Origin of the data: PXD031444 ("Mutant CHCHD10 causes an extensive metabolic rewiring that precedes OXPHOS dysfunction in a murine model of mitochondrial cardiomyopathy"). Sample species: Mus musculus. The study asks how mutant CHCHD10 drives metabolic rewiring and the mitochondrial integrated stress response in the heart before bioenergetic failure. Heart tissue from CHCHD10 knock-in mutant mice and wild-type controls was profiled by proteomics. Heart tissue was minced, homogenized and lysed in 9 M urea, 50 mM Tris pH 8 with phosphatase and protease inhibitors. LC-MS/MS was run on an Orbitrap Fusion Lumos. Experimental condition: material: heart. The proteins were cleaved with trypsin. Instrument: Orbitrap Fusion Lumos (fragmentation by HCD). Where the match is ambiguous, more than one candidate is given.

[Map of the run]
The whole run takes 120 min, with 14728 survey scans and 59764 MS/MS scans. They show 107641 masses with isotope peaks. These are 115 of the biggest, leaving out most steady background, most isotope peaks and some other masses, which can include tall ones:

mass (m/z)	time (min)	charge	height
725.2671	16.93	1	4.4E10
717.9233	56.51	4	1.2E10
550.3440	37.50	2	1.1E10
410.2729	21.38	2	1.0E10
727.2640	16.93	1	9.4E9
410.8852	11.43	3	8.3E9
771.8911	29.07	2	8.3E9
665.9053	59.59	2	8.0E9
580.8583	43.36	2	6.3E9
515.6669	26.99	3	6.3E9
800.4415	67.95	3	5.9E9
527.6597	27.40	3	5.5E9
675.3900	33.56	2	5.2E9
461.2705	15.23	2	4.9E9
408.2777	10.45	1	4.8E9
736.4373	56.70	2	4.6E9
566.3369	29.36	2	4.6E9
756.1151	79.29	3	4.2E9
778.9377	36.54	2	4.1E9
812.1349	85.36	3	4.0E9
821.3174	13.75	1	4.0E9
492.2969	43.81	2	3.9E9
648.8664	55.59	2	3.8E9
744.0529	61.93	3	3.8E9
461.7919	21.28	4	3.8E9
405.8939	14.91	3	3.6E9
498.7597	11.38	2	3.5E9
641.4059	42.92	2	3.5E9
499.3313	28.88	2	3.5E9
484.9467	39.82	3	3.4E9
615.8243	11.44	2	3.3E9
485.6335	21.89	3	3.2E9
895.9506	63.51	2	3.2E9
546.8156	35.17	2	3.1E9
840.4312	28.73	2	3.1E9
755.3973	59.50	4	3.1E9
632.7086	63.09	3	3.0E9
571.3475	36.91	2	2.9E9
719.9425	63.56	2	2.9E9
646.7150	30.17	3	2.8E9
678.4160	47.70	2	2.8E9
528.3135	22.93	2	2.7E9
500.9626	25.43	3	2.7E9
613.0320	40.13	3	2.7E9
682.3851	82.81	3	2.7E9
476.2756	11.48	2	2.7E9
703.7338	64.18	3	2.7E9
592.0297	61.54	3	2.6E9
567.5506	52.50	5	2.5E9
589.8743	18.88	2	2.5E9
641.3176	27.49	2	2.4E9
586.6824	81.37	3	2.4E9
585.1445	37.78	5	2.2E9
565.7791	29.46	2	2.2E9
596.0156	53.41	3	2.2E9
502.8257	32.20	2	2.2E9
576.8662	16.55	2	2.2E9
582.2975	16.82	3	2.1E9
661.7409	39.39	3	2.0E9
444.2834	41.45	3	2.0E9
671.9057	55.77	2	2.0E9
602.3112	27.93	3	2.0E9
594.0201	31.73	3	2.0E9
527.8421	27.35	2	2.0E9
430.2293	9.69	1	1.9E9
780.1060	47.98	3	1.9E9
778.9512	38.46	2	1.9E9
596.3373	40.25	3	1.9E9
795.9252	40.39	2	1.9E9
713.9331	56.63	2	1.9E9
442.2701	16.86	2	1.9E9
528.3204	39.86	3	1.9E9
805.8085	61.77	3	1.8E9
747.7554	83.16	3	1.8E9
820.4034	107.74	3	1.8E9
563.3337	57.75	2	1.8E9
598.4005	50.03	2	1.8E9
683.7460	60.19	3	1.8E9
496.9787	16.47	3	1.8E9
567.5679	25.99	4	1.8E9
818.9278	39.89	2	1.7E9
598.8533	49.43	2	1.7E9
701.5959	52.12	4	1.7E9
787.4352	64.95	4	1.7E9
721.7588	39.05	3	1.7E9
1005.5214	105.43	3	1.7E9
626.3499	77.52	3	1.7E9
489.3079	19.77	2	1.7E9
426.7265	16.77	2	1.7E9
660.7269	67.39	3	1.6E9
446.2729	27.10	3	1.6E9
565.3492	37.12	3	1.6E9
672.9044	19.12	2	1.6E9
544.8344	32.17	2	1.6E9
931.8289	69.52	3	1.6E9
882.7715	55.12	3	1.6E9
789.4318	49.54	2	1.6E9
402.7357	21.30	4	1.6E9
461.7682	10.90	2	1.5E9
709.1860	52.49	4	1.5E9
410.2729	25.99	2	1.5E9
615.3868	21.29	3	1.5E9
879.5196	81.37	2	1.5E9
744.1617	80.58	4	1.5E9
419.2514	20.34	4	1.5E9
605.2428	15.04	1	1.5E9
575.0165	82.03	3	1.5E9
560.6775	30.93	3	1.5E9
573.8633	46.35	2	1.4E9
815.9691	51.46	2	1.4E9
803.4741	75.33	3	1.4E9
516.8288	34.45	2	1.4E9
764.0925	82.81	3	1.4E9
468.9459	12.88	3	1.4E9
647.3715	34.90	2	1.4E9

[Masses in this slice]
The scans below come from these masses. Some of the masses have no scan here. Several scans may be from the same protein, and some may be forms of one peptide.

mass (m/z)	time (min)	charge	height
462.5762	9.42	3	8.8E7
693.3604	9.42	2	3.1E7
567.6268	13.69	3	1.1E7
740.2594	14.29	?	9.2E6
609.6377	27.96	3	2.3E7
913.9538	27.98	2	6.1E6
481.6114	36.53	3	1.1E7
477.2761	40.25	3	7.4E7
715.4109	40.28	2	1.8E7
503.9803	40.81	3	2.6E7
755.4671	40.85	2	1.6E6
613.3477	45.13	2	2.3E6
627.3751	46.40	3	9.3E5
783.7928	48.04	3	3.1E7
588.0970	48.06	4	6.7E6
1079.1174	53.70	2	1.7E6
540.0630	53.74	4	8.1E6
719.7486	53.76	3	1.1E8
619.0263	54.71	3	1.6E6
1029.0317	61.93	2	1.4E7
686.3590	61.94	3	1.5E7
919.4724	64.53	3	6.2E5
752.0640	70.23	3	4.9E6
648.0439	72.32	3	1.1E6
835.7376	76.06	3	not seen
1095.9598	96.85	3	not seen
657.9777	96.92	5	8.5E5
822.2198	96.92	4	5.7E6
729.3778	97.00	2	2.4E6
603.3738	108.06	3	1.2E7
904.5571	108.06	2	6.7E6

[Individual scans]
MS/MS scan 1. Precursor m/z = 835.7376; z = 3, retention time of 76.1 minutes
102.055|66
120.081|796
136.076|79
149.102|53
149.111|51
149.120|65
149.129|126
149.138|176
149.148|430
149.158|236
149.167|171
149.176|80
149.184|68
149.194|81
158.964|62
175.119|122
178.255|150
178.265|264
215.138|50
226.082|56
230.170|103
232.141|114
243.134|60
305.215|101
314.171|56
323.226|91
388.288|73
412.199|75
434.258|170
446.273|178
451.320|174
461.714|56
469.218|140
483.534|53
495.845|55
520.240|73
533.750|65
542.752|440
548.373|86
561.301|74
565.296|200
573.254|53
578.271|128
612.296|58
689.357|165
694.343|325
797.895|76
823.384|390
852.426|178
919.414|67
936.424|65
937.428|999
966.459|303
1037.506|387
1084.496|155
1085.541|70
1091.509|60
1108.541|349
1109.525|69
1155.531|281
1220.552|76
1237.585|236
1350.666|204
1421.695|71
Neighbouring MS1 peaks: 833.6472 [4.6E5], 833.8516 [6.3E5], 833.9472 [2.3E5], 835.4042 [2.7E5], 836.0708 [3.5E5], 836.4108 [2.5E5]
Possible peptides:
#1 [+304.2071]-EMEENFALEAANYQDTIGR, probability 0.99
Source protein: Vimentin (Vim, P20152)
Peak annotations:
immonium E: 102.06
immonium F: 120.08
immonium Y: 136.08
y1: 175.12
int. TI: 215.14
y2: 232.14
int. LE: 243.13
whole tag: 305.22
int. ALE: 314.17
b1: 434.26
y4: 446.27
y5: 561.30
b2: 565.30
y6: 689.36
b3: 694.34
b4: 823.38
y7: 852.43
b5-H2O: 919.41
b5: 937.43
y8: 966.46
y9: 1037.51
b6: 1084.50
y10-NH3: 1091.51
y10: 1108.54
b7: 1155.53
y11-NH3: 1220.55
y11: 1237.59
y12: 1350.67
y13: 1421.70

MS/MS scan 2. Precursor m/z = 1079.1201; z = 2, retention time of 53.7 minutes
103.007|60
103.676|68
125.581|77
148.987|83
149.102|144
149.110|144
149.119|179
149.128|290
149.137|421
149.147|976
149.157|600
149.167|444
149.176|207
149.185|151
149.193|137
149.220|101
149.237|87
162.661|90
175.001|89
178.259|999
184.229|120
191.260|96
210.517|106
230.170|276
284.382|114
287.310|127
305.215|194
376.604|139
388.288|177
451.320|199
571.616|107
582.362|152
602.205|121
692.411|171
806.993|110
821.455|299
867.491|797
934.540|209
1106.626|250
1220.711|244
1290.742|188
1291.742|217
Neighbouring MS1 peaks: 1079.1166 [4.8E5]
Possible peptides:
#1 MQK[+304.2071]EITALAPSTMK[+304.2071], probability 0.99
Source protein: Actin, alpha cardiac muscle 1 (Actc1, P68033) (or a close relative)
Peak annotations:
whole tag: 305.22
y1: 451.32
y2: 582.36
b3: 692.41
b4: 821.46
y5: 867.49
b5: 934.54
b7: 1106.63
b9: 1290.74
b9 M+1: 1291.74

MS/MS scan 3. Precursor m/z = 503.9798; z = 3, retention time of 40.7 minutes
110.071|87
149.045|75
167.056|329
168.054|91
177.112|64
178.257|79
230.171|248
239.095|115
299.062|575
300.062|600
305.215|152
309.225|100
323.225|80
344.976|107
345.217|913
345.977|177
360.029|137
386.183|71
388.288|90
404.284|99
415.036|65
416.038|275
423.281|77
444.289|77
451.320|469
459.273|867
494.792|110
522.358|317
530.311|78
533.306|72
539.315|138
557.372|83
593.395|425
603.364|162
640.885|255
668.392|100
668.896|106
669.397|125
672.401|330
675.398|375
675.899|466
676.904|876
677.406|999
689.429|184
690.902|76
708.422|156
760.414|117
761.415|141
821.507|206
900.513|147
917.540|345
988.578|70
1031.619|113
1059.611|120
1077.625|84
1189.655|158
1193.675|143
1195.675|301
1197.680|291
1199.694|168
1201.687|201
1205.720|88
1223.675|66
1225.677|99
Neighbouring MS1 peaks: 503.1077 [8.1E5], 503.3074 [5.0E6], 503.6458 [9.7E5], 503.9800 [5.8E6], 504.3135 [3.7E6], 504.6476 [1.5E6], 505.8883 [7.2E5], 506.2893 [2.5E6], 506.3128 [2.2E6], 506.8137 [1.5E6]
Possible peptides:
#1 [+304.2071]-RLDLDAAK[+304.2071], probability 0.99
Source protein: Endophilin-B1 (Sh3glb1, Q9JK48)
Peak annotations:
whole tag: 305.22
b3++: 345.22
y1: 451.32
b5++: 459.27
b6++: 494.79
y2: 522.36
b7++: 530.31
b2-NH3: 557.37
y3: 593.40
b3-NH3: 672.40
b3: 689.43
y4: 708.42
y5: 821.51
b5-NH3: 900.51
b5: 917.54
b6: 988.58
a7: 1031.62
b7: 1059.61

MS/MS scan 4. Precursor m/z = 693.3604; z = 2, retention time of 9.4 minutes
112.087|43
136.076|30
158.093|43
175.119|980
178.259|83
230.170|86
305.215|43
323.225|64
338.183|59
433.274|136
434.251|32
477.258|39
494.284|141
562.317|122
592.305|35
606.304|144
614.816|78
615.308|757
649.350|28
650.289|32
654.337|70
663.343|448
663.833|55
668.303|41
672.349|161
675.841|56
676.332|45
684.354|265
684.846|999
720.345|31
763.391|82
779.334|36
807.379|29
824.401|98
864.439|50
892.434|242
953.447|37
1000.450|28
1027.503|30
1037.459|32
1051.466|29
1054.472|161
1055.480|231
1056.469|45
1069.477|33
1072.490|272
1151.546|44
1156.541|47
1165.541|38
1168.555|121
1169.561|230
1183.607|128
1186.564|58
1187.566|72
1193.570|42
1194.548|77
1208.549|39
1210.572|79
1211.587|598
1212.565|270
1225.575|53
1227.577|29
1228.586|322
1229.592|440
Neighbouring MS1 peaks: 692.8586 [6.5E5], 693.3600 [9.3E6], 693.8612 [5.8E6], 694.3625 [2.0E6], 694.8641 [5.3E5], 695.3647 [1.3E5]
Possible peptides:
#1 [+304.2071]-QESNEYRR, probability 0.99
Source protein: Vimentin (Vim, P20152)
Peak annotations:
immonium R-NH3: 112.09
immonium Y: 136.08
y1-NH3: 158.09
y1: 175.12
whole tag: 305.22
b1: 433.27
y3-NH3: 477.26
y3: 494.28
b2: 562.32
b7++: 606.30
b3: 649.35
p-H2O++: 684.35
p-NH3++: 684.85
y5-NH3: 720.35
b4: 763.39
y6-NH3: 807.38
y6: 824.40
a5: 864.44
b5: 892.43
y7: 953.45

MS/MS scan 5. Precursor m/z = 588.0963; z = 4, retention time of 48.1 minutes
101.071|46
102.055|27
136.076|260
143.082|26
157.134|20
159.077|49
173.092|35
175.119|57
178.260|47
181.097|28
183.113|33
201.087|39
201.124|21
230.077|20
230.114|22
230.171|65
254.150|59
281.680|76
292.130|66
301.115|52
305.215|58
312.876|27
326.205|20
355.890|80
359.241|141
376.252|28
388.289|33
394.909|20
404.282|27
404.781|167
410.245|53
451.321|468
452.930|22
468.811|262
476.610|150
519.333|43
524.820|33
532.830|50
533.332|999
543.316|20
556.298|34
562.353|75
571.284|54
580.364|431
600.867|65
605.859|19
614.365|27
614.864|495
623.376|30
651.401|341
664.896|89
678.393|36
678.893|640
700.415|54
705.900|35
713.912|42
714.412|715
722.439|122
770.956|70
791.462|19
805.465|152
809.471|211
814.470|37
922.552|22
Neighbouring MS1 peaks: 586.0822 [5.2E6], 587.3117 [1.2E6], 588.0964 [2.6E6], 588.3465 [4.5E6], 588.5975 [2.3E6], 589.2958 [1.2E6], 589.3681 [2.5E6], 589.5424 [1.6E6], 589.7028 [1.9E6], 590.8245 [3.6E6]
Possible peptides:
#1 [+304.2071]-AK[+304.2071]QEYQALSAAEK[+304.2071], probability 0.99
Source protein: Small ribosomal subunit protein mS27 (Mrps27, Q8BK72)
Peak annotations:
immonium Q: 101.07
immonium E: 102.06
immonium Y: 136.08
int. AA: 143.08
int. SA: 159.08
int. AE-CO: 173.09
int. LS-H2O: 183.11
int. AE: 201.09
int. LS: 201.12
int. SAA: 230.11
y2-H2O++: 281.68
int. YQ: 292.13
whole tag: 305.22
y3++: 326.21
b1: 376.25
b2++: 404.78
y1: 451.32
b3++: 468.81
b4-NH3++: 524.82
b4++: 533.33
y2-H2O: 562.35
y2: 580.36
b5-H2O++: 605.86
b5++: 614.86
y3: 651.40
b6++: 678.89
b7-NH3++: 705.90
b7++: 714.41
y4: 722.44
b8++: 770.96
y5-H2O: 791.46
b9-H2O++: 805.47
y5: 809.47
b9++: 814.47
y6: 922.55

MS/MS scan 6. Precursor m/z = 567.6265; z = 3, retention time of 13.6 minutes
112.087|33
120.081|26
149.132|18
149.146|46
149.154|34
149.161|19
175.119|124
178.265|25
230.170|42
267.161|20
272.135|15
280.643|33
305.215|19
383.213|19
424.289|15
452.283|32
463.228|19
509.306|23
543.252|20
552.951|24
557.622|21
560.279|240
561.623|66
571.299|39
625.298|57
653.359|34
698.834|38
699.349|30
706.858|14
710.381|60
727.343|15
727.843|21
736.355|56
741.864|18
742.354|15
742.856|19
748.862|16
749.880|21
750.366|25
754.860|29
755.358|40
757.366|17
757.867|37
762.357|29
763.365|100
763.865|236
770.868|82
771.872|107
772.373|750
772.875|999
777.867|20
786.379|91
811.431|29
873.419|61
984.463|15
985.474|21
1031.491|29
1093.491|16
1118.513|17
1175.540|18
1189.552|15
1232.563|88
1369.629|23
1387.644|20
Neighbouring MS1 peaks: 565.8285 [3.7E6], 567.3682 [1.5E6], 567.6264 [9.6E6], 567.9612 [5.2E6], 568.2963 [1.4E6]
Possible peptides:
#1 [+304.2071]-FGGSGTSSRPSSNR, probability 0.99
Source protein: Vimentin (Vim, P20152)
Peak annotations:
immonium R-NH3: 112.09
immonium F: 120.08
y1: 175.12
y2-NH3: 272.14
y5++: 280.64
whole tag: 305.22
a1: 424.29
b1: 452.28
y4: 463.23
b2: 509.31
y5-NH3: 543.25
y5: 560.28
p-H2O+++: 561.62
b9++: 571.30
y13++: 625.30
b4: 653.36
y6-NH3: 699.35
b12++: 706.86
b5: 710.38
y7-NH3: 786.38
b6: 811.43
y8-NH3: 873.42
y10-NH3: 1031.49
y11-NH3: 1118.51
y12-NH3: 1175.54
y13-NH3: 1232.56

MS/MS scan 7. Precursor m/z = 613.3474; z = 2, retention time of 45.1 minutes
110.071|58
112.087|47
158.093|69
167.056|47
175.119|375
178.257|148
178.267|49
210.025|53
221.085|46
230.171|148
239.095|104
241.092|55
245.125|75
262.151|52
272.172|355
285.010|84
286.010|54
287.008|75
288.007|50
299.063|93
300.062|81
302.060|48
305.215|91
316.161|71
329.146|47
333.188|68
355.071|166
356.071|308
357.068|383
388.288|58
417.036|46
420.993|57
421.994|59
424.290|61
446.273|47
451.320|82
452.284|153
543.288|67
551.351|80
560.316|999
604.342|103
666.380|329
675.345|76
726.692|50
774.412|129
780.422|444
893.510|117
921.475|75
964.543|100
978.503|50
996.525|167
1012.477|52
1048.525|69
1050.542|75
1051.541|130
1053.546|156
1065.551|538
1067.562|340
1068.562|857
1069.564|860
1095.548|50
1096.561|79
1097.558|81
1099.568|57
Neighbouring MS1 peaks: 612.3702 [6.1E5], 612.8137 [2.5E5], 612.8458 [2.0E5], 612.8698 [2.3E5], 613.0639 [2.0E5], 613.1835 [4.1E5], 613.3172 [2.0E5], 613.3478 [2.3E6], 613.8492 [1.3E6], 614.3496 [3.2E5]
Possible peptides:
#1 [+304.2071]-FVDNIASR, probability 0.99
Source protein: Small ribosomal subunit protein mS27 (Mrps27, Q8BK72)
Peak annotations:
immonium R-NH3: 112.09
y1-NH3: 158.09
y1: 175.12
y2-NH3: 245.13
y2: 262.15
whole tag: 305.22
y3-NH3: 316.16
int. VDN: 329.15
y3: 333.19
a1: 424.29
y4: 446.27
b1: 452.28
y5-NH3: 543.29
b2: 551.35
y5: 560.32
p-H2O++: 604.34
b3: 666.38
y6: 675.35
y7: 774.41
b4: 780.42
b5: 893.51
b6: 964.54

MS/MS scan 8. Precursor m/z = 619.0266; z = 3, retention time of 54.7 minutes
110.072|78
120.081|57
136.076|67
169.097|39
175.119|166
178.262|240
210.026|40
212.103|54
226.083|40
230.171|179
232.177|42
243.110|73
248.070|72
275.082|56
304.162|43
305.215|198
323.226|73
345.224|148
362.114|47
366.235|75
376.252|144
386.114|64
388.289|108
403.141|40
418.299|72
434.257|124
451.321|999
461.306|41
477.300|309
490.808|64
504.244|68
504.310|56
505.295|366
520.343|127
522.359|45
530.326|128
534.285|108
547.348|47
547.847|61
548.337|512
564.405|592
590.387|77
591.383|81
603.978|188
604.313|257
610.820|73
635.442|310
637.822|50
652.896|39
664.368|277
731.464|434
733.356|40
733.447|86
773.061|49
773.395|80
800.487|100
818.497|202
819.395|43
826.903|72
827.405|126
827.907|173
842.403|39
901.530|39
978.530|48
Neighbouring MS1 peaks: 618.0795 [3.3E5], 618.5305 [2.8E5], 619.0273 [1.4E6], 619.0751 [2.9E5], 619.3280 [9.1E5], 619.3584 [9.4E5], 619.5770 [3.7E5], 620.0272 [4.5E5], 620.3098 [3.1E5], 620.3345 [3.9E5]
Possible peptides:
#1 [+304.2071]-EAILSC[+57.0215]NQALK[+304.2071], probability 0.99
Source protein: Superkiller complex protein 3 (Skic3, F8VPK0)
Peak annotations:
int. NQ: 243.11
int. SC[+57.0215]: 248.07
int. C[+57.0215]N: 275.08
whole tag: 305.22
int. SC[+57.0215]N: 362.11
int. C[+57.0215]NQ: 403.14
b1: 434.26
y1: 451.32
a2: 477.30
b2: 505.30
y2: 564.41
a3: 590.39
y3: 635.44
b4: 731.46
b5-H2O: 800.49
b5: 818.50
b6: 978.53

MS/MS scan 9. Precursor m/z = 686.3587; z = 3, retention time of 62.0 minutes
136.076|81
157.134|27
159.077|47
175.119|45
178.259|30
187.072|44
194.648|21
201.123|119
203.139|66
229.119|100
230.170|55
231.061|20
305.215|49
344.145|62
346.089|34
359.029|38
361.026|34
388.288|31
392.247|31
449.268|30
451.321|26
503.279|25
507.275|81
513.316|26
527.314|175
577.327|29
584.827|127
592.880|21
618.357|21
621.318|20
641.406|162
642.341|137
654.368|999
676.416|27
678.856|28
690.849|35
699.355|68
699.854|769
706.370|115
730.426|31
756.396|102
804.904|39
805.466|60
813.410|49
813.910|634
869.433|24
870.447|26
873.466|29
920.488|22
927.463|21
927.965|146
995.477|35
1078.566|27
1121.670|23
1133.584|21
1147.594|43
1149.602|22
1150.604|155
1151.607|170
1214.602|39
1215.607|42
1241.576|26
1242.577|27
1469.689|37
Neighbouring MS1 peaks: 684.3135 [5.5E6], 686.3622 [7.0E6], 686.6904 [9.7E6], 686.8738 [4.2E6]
Possible peptides:
#1 [+304.2071]-SDNK[+304.2071]DDDIDIDAI, probability 0.99
Source protein: Eukaryotic translation initiation factor 5 (Eif5, P59325)
Peak annotations:
int. DA-CO: 159.08
int. DA: 187.07
int. DI-CO: 201.12
y2: 203.14
int. DI: 229.12
int. DD: 231.06
whole tag: 305.22
int. DDI: 344.15
int. DDD: 346.09
b1: 392.25
b2: 507.28
b4++: 527.31
b5++: 584.83
b3: 621.32
b6++: 642.34
b7-H2O++: 690.85
b7++: 699.85
b8++: 756.40
b9-H2O++: 804.90
b9++: 813.91
b10++: 870.45
b11++: 927.97

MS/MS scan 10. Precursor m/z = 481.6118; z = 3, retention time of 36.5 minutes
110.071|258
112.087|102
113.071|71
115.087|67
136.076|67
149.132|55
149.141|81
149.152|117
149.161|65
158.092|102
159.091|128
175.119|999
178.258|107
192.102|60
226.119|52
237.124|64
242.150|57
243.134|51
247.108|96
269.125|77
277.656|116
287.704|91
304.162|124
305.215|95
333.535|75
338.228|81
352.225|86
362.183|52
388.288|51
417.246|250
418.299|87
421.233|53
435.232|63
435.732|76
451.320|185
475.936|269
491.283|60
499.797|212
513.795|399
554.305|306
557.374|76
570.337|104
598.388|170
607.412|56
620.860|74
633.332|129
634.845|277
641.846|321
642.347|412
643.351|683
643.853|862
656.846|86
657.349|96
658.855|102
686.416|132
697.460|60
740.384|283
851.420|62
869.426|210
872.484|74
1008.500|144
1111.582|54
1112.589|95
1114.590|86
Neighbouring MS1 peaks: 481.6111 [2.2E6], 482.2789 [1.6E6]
Possible peptides:
#1 [+304.2071]-LREWHLER, probability 0.99
Source protein: Small ribosomal subunit protein mS27 (Mrps27, Q8BK72)
Peak annotations:
immonium H: 110.07
immonium R-NH3: 112.09
y1-NH3: 158.09
immonium W: 159.09
y1: 175.12
int. LE: 243.13
y4++: 277.66
b2++: 287.70
y2: 304.16
whole tag: 305.22
b3++: 352.23
y5-NH3++: 362.18
y3: 417.25
b1: 418.30
p-NH3+++: 475.94
b5++: 513.80
y4: 554.31
b2-NH3: 557.37
b6++: 570.34
b3-NH3: 686.42
y5: 740.38
y6-H2O: 851.42
y6: 869.43
y7-NH3: 1008.50

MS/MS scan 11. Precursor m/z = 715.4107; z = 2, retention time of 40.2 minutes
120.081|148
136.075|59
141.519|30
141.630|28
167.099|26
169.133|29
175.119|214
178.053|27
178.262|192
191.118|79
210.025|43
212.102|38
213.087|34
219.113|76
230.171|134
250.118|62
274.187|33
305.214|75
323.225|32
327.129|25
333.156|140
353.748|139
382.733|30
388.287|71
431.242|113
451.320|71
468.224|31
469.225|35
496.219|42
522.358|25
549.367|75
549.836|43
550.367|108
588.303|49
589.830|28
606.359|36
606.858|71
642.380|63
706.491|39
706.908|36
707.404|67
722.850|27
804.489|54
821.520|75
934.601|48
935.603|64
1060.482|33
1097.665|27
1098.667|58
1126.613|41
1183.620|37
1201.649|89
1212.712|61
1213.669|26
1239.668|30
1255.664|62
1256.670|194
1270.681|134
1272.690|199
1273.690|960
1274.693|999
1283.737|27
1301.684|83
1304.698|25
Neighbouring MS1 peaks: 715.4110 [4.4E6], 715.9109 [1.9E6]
Possible peptides:
#1 FANYIDK[+304.2071]VR, probability 0.99
Source protein: Vimentin (Vim, P20152)
Peak annotations:
immonium F: 120.08
immonium Y: 136.08
y1: 175.12
a2: 191.12
b2: 219.11
y2: 274.19
whole tag: 305.21
b3: 333.16
a4: 468.22
b4: 496.22
y7++: 606.36
y3: 706.49
y4-NH3: 804.49
y4: 821.52
y5: 934.60
y6: 1097.67

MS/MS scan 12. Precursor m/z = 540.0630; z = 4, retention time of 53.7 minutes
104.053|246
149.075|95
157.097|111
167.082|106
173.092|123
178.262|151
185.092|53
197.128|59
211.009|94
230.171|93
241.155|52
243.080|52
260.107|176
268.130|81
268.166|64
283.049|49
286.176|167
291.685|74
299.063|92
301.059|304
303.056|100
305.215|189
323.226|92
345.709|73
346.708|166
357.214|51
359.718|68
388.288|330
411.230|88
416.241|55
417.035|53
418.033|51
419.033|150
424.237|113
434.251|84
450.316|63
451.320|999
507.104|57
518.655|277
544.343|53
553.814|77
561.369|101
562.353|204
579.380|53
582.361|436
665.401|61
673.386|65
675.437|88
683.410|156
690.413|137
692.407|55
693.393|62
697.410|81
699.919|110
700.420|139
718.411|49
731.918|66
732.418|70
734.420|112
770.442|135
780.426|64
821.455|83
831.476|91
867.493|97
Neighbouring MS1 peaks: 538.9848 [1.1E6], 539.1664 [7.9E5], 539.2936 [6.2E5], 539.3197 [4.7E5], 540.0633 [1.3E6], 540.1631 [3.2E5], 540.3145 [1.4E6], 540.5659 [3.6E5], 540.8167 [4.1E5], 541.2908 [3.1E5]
Same neutral mass as scan 2, at another charge and at about the same time. Recurring here: that scan's b3, b4, y1, y2 and y5.
Possible peptides:
#1 MQK[+304.2071]EITALAPSTMK[+304.2071], probability 0.99
Source protein: Actin, alpha cardiac muscle 1 (Actc1, P68033) (or a close relative)
Peak annotations:
immonium M: 104.05
b2-NH3: 243.08
b2: 260.11
int. ITA-H2O: 268.17
int. ITA: 286.18
y2++: 291.69
whole tag: 305.22
b3++: 346.71
int. TALA: 357.21
b4++: 411.23
y5++: 434.25
y1: 451.32
b7++: 553.81
y2: 582.36
y3-H2O: 665.40
int. K[+304.2071]EI: 675.44
y3: 683.41
int. QK[+304.2071]E: 690.41
b3: 692.41
y4: 770.44
b4: 821.46
y5: 867.49

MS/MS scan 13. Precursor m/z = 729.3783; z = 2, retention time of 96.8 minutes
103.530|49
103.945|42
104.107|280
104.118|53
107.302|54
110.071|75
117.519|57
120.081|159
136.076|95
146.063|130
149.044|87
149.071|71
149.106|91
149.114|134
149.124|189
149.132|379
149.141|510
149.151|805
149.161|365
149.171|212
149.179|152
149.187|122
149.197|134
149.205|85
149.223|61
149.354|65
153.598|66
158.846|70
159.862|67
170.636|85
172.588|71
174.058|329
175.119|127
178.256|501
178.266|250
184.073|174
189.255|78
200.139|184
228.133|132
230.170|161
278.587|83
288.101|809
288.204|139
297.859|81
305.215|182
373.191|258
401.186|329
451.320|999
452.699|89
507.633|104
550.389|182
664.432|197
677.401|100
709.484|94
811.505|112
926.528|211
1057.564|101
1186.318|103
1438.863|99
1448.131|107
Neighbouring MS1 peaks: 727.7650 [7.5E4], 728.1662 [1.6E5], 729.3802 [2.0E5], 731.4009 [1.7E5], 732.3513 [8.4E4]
Possible peptides:
#1 [+42.0106]-MNIMDFNVK[+304.2071], probability 0.99
Source protein: Endophilin-B1 (Sh3glb1, Q9JK48)
Peak annotations:
immonium F: 120.08
a1: 146.06
b1: 174.06
b2: 288.10
whole tag: 305.22
a3: 373.19
b3: 401.19
y1: 451.32
y2: 550.39
y3: 664.43
y4: 811.51
y5: 926.53
y6: 1057.56

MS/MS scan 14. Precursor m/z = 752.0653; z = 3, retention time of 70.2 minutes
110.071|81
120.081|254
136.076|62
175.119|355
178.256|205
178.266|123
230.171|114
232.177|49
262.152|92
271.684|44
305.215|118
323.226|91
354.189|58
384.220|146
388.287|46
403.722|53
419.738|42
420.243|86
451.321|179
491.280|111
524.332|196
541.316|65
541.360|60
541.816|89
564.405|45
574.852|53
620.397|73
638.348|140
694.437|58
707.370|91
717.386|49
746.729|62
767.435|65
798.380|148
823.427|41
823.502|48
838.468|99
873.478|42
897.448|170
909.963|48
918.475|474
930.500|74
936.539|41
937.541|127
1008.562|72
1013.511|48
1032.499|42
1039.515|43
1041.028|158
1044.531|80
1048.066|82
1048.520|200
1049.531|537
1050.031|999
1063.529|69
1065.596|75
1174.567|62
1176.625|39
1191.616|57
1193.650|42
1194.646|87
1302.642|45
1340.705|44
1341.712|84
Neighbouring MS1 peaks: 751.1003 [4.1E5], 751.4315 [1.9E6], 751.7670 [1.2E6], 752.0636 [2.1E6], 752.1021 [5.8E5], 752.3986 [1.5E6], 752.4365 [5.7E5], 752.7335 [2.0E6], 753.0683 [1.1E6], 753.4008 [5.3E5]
Possible peptides:
#1 [+304.2071]-DAFC[+57.0215]VFEQNQGLPLRR, probability 0.99
Source protein: Amine oxidase [copper-containing] 3 (Aoc3, O70423)
Peak annotations:
immonium F: 120.08
y1: 175.12
whole tag: 305.22
b1: 420.24
b2: 491.28
y4-NH3: 524.33
y9++: 541.32
y4: 541.36
b3: 638.35
y6-NH3: 694.44
b4: 798.38
b5: 897.45
y8-NH3: 936.54
y10-NH3: 1193.65
y11-NH3: 1340.71

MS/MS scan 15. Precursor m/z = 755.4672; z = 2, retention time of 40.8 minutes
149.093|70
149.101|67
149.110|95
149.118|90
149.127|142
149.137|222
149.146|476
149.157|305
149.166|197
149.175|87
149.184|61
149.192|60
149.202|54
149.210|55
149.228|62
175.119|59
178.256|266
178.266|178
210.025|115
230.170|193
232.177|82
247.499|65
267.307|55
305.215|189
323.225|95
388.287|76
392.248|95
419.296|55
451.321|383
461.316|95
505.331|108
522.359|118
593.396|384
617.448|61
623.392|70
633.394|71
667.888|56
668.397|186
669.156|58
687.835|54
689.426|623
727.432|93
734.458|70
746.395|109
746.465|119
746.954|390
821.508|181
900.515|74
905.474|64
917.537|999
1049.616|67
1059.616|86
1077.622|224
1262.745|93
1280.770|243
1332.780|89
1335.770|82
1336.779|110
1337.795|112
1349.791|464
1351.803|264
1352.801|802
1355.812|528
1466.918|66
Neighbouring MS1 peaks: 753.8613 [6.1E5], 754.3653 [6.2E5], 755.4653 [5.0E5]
Same neutral mass as scan 3, at another charge and at about the same time. Shared peaks include scan 3's b3, b5, b7, y1, y2, y3 and y5.
Possible peptides:
#1 [+304.2071]-RLDLDAAK[+304.2071], probability 0.95
Source protein: Endophilin-B1 (Sh3glb1, Q9JK48)
Peak annotations:
whole tag: 305.22
y1: 451.32
b1: 461.32
y2-NH3: 505.33
y2: 522.36
y3: 593.40
b3: 689.43
p-H2O++: 746.47
p-NH3++: 746.95
y5: 821.51
b5-NH3: 900.52
b5: 917.54
y7: 1049.62
b7: 1059.62

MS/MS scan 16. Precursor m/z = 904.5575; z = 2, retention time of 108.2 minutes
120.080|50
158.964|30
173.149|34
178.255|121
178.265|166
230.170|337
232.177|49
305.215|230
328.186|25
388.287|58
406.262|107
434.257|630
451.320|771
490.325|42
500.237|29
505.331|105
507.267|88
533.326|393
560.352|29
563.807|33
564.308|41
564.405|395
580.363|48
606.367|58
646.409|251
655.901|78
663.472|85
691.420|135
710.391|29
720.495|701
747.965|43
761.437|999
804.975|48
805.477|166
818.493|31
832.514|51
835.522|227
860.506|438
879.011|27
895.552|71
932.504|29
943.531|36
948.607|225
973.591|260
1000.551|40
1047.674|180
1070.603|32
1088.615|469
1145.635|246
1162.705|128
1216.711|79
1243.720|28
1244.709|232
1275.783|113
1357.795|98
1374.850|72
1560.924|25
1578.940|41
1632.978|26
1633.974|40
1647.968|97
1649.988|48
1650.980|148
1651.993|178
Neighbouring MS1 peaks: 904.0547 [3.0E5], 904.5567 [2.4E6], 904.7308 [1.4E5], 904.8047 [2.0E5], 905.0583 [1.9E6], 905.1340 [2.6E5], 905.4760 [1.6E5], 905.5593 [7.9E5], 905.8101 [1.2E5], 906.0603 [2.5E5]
Possible peptides:
#1 [+304.2071]-EVLDVLDGVLK[+304.2071], probability 0.99
Source protein: Small ribosomal subunit protein mS27 (Mrps27, Q8BK72)
Peak annotations:
whole tag: 305.22
int. VLD: 328.19
a1: 406.26
b1: 434.26
y1: 451.32
a2: 505.33
b2: 533.33
y2: 564.41
b3: 646.41
y3: 663.47
y4: 720.50
b4: 761.44
y5-NH3: 818.49
a5: 832.51
y5: 835.52
b5: 860.51
p-H2O++: 895.55
y6: 948.61
b6: 973.59
y7: 1047.67
b7-H2O: 1070.60
b7: 1088.62
b8: 1145.64
y8: 1162.71
a9: 1216.71
b9: 1244.71
y9: 1275.78
b10: 1357.80
y10: 1374.85

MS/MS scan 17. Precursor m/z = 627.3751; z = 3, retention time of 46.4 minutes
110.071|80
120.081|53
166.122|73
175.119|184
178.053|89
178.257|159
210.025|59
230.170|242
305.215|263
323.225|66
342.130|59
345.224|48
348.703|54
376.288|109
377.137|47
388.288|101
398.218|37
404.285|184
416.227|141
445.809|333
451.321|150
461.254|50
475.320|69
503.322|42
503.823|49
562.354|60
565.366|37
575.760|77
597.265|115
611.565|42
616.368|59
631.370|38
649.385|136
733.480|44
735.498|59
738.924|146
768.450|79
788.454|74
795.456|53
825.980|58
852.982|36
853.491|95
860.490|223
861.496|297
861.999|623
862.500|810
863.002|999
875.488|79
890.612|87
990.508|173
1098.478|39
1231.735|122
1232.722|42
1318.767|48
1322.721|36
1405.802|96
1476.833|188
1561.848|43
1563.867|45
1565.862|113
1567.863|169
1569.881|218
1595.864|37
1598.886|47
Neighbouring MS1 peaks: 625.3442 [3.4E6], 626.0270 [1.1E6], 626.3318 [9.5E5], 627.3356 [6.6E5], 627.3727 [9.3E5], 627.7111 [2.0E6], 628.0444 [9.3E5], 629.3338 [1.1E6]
Possible peptides:
#1 [+304.2071]-VASSPEDLK[+304.2071]LGR, probability 0.99
Source protein: Small ribosomal subunit protein mS27 (Mrps27, Q8BK72)
Peak annotations:
y1: 175.12
whole tag: 305.22
int. PED: 342.13
y3: 345.22
a1: 376.29
b1: 404.29
y5++: 445.81
b2: 475.32
y6++: 503.32
y6++ M+1: 503.82
b3: 562.35
y8++: 616.37
b4-H2O: 631.37
b4: 649.39
y11++: 738.92
b9++: 768.45
b6: 875.49
y5: 890.61
b7: 990.51
y8: 1231.74
y9: 1318.77
y10: 1405.80
y11: 1476.83

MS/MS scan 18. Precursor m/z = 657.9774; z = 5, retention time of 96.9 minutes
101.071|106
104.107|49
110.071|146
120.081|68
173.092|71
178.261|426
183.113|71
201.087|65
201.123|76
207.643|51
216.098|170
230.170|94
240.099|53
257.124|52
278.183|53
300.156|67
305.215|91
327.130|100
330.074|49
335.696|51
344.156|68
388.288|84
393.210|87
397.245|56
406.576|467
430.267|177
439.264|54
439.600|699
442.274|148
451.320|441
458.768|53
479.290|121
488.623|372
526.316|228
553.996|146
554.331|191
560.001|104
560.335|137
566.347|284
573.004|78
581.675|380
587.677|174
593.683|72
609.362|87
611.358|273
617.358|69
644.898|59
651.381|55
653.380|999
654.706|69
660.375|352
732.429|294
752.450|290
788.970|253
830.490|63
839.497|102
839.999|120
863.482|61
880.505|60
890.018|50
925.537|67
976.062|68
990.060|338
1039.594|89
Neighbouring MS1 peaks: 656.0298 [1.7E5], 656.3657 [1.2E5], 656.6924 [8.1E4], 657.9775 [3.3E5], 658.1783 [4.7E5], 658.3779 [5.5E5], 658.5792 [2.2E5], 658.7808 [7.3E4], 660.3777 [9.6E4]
Possible peptides:
#1 [+304.2071]-HIDDK[+304.2071]VFLTTAEVISQQVSDK[+304.2071], probability 0.99
Source protein: NADP-dependent malic enzyme (Me1, P06801)
Peak annotations:
immonium Q: 101.07
immonium H: 110.07
immonium F: 120.08
int. TA: 173.09
int. IS-H2O: 183.11
int. AE: 201.09
int. IS: 201.12
int. SQ: 216.10
int. QQ: 257.12
b2++: 278.18
int. AEV: 300.16
whole tag: 305.22
b3++: 335.70
int. SQQ: 344.16
b4++: 393.21
b5+++: 406.58
b6+++: 439.60
b1: 442.27
y1: 451.32
b7+++: 488.62
b8+++: 526.32
b9+++: 560.00
b9+++ M+1: 560.34
y2: 566.35
b10+++: 593.68
b5++: 609.36
b11+++: 617.36
y3: 653.38
b12+++: 660.38
b7++: 732.43
y4: 752.45
b8++: 788.97
b9-H2O++: 830.49
b9++: 839.50
b9++ M+1: 840.00
y5-NH3: 863.48
y5: 880.51
b10++: 890.02
b11++: 925.54
b12++: 990.06
b13++: 1039.59

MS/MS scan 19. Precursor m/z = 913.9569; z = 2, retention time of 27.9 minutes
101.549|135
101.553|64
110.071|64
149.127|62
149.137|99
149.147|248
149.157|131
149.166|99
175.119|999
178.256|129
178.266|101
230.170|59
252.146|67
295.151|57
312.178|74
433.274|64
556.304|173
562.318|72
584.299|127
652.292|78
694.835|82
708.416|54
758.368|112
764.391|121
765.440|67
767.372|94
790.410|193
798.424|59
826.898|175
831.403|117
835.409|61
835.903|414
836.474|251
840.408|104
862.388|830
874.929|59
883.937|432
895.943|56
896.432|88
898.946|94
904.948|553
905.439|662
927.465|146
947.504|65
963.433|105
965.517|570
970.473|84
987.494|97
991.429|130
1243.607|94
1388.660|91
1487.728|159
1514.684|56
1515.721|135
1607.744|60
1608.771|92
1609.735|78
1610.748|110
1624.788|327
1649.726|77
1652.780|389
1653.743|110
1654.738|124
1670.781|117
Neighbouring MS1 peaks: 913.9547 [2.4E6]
Possible peptides:
#1 [+304.2071]-QEYDEAGPSIVHR, carrying a sodium ion in place of a proton (+21.982 Da) at an undetermined site, probability 0.90
Source protein: Actin, alpha cardiac muscle 1 (Actc1, P68033) (or a close relative)
Peak annotations:
immonium H: 110.07
y1: 175.12
y2-NH3: 295.15
y2: 312.18
b1: 433.27
a2: 556.30
b2: 584.30
y6: 708.42
y7: 765.44
b12++: 826.90
y8: 836.47
b4: 862.39
p-H2O++: 904.95
p-NH3++: 905.44
y9-H2O: 947.50
a5: 963.43
y9: 965.52
b5: 991.43
y11: 1243.61
a11: 1487.73
b11: 1515.72
a12: 1624.79
b12: 1652.78

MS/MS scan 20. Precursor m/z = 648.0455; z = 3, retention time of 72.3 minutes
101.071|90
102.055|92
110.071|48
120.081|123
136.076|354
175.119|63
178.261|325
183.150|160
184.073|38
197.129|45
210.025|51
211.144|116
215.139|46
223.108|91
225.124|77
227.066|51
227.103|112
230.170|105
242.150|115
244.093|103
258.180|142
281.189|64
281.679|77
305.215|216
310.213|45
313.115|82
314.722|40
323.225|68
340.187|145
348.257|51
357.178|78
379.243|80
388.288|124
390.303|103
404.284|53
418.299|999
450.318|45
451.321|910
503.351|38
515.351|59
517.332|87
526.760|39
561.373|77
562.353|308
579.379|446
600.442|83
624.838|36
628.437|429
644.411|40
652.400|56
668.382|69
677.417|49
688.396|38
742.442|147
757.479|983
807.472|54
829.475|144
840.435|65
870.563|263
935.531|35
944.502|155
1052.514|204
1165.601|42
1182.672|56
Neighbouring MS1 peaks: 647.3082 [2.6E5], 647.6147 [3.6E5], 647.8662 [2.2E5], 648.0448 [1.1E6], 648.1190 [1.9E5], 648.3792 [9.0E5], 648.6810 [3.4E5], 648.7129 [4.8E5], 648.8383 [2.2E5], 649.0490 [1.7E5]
Possible peptides:
#1 [+304.2071]-LPIELQDSYQK[+304.2071], probability 0.99
Source protein: Pyridoxal phosphate phosphatase PHOSPHO2 (Phospho2, Q9D9M5)
Peak annotations:
immonium Q: 101.07
immonium E: 102.06
immonium Y: 136.08
int. PI-CO: 183.15
int. PI: 211.14
int. LQ: 242.15
int. QD: 244.09
y2-NH3++: 281.68
whole tag: 305.22
int. PIE: 340.19
int. LQD: 357.18
a1: 390.30
b1: 418.30
y1: 451.32
b2: 515.35
y2-NH3: 562.35
y2: 579.38
a3: 600.44
b3: 628.44
y3: 742.44
b4: 757.48
y4: 829.48
b5: 870.56
y5: 944.50
b8-H2O: 1182.67

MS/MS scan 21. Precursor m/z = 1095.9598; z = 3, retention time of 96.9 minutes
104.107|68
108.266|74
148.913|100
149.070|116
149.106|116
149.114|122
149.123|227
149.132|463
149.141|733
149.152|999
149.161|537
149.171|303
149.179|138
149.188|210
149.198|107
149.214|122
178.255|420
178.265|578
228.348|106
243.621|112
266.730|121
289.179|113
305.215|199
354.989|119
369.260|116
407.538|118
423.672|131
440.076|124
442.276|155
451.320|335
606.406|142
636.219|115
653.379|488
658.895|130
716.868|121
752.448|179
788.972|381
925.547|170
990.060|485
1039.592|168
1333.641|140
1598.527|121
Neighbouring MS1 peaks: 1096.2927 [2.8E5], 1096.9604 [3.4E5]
Same neutral mass as scan 18, in a different charge state and at about the same time. Shared peaks include that scan's b1, b8++, b11++, b12++, b13++, y1, y3 and y4.
Possible peptides:
#1 [+304.2071]-HIDDK[+304.2071]VFLTTAEVISQQVSDK[+304.2071], probability 0.90
Source protein: NADP-dependent malic enzyme (Me1, P06801)
Peak annotations:
whole tag: 305.22
b1: 442.28
y1: 451.32
y3: 653.38
b6++: 658.90
y4: 752.45
b8++: 788.97
b11++: 925.55
b12++: 990.06
b13++: 1039.59

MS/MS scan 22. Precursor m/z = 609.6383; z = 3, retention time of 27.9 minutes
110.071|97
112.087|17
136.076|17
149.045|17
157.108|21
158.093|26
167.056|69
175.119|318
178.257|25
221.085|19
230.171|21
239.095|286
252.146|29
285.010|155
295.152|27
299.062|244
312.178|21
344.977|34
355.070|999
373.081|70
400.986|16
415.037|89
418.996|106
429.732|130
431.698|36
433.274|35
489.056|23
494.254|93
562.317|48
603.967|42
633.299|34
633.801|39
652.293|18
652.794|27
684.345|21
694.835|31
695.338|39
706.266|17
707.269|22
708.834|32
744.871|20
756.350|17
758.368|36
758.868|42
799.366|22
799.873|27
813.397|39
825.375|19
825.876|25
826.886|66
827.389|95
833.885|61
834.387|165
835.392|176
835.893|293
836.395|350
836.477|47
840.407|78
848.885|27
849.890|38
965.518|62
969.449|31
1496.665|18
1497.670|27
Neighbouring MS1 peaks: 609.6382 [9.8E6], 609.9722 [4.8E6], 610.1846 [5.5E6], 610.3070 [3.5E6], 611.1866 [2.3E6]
Same neutral mass as scan 19, in a different charge state and at about the same time. A modification may sit on another residue here, which would move the fragments between the two sites. Recurring here: that scan's b1, y1, y2 and y8.
Possible peptides:
#1 [+304.2071]-QEYDEAGPSIVHR + a sodium ion in place of a proton (+21.982 Da) (site open), probability 0.90
Source protein: Actin, alpha cardiac muscle 1 (Actc1, P68033) (or a close relative)
Peak annotations:
immonium H: 110.07
immonium R-NH3: 112.09
immonium Y: 136.08
y1-H2O: 157.11
y1-NH3: 158.09
y1: 175.12
y2-NH3: 295.15
y2: 312.18
b1: 433.27
y9++: 494.25
b2: 562.32
p-NH3+++: 603.97
y11++: 633.30
y11++ M+1: 633.80
y8: 836.48
b4: 840.41

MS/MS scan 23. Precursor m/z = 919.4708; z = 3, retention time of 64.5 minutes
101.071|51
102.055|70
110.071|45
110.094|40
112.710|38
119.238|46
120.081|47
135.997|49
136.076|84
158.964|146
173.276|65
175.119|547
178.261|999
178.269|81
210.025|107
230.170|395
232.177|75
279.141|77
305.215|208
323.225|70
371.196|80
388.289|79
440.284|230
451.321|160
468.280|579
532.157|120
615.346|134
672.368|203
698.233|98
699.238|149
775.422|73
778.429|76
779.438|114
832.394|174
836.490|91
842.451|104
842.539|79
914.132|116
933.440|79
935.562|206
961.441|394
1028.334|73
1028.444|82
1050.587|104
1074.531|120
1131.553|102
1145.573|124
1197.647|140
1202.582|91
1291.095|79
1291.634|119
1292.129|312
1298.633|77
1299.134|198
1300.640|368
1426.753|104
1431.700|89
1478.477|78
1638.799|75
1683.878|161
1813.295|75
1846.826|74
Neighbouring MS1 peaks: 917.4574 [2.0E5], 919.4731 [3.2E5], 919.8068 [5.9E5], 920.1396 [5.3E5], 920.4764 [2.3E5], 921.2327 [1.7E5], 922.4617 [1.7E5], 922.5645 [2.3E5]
Possible peptides:
#1 [+304.2071]-YFGC[+57.0215]ELGAQTQFDVK[+304.2071]NDR, probability 0.99
Source protein: Eukaryotic translation initiation factor 5 (Eif5, P59325)
Peak annotations:
immonium Q: 101.07
immonium E: 102.06
immonium F: 120.08
immonium Y: 136.08
y1: 175.12
whole tag: 305.22
a1: 440.28
b1: 468.28
b2: 615.35
b3: 672.37
b4: 832.39
y4: 836.49
a5: 933.44
y5: 935.56
b5: 961.44
y6: 1050.59
b6: 1074.53
b7: 1131.55
y7: 1197.65
b8: 1202.58
b17++: 1291.63
b17++ M+1: 1292.13
y9: 1426.75
b10: 1431.70

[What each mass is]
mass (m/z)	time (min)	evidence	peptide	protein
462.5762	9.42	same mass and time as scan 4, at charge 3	[+304.2071]-QESNEYRR	Vim
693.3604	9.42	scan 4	[+304.2071]-QESNEYRR	Vim
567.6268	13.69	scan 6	[+304.2071]-FGGSGTSSRPSSNR	Vim
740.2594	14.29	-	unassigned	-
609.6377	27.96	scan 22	[+304.2071]-QEYDEAGPSIVHR with a sodium ion in place of a proton (+21.982 Da) (unlocalised)	Actc1 (or a close relative)
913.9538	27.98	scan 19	[+304.2071]-QEYDEAGPSIVHR with a sodium ion in place of a proton (+21.982 Da) (unlocalised)	Actc1 (or a close relative)
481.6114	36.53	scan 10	[+304.2071]-LREWHLER	Mrps27
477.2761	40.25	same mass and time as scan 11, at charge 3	FANYIDK[+304.2071]VR	Vim
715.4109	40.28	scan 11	FANYIDK[+304.2071]VR	Vim
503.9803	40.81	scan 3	[+304.2071]-RLDLDAAK[+304.2071]	Sh3glb1
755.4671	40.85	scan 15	[+304.2071]-RLDLDAAK[+304.2071]	Sh3glb1
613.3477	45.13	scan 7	[+304.2071]-FVDNIASR	Mrps27
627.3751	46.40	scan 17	[+304.2071]-VASSPEDLK[+304.2071]LGR	Mrps27
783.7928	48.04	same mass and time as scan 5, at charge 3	[+304.2071]-AK[+304.2071]QEYQALSAAEK[+304.2071]	Mrps27
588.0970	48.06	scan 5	[+304.2071]-AK[+304.2071]QEYQALSAAEK[+304.2071]	Mrps27
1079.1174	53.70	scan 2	MQK[+304.2071]EITALAPSTMK[+304.2071]	Actc1 (or a close relative)
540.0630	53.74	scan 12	MQK[+304.2071]EITALAPSTMK[+304.2071]	Actc1 (or a close relative)
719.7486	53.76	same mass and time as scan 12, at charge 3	MQK[+304.2071]EITALAPSTMK[+304.2071]	Actc1 (or a close relative)
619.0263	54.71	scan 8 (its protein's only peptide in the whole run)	[+304.2071]-EAILSC[+57.0215]NQALK[+304.2071]	Skic3 (rests on one peptide)
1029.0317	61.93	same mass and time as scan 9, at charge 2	[+304.2071]-SDNK[+304.2071]DDDIDIDAI	Eif5
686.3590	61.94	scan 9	[+304.2071]-SDNK[+304.2071]DDDIDIDAI	Eif5
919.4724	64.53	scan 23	[+304.2071]-YFGC[+57.0215]ELGAQTQFDVK[+304.2071]NDR	Eif5
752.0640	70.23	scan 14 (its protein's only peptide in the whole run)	[+304.2071]-DAFC[+57.0215]VFEQNQGLPLRR	Aoc3 (rests on one peptide)
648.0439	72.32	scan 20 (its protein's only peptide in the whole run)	[+304.2071]-LPIELQDSYQK[+304.2071]	Phospho2 (rests on one peptide)
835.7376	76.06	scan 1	[+304.2071]-EMEENFALEAANYQDTIGR	Vim
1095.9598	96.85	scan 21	[+304.2071]-HIDDK[+304.2071]VFLTTAEVISQQVSDK[+304.2071]	Me1
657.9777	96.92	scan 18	[+304.2071]-HIDDK[+304.2071]VFLTTAEVISQQVSDK[+304.2071]	Me1
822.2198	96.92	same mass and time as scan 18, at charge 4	[+304.2071]-HIDDK[+304.2071]VFLTTAEVISQQVSDK[+304.2071]	Me1
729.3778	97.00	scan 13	[+42.0106]-MNIMDFNVK[+304.2071]	Sh3glb1
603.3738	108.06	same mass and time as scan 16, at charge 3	[+304.2071]-EVLDVLDGVLK[+304.2071]	Mrps27
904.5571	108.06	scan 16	[+304.2071]-EVLDVLDGVLK[+304.2071]	Mrps27

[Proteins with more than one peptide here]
- Scans 1, 4, 6 and 11: 4 peptides of Vimentin (Vim, P20152). These scans cover residues 15-28, 114-122, 314-321 and 346-364 of its 466 residues.
- Scans 2, 12, 19 and 22: 2 peptides of Actin, alpha cardiac muscle 1 (Actc1, P68033). These scans cover residues 315-328 and 362-374 of its 377 residues. Each could also come from a close relative.
- Scans 3, 13 and 15: 2 peptides of Endophilin-B1 (Sh3glb1, Q9JK48). These scans cover residues 1-9 and 169-176 of its 365 residues.
- Scans 5, 7, 10, 16 and 17: 5 peptides of Small ribosomal subunit protein mS27 (Mrps27, Q8BK72). These scans cover residues 75-82, 266-288, 380-387 and 401-413 of its 415 residues.
- Scans 9 and 23: 2 peptides of Eukaryotic translation initiation factor 5 (Eif5, P59325). These scans cover residues 56-73 and 417-429 of its 429 residues.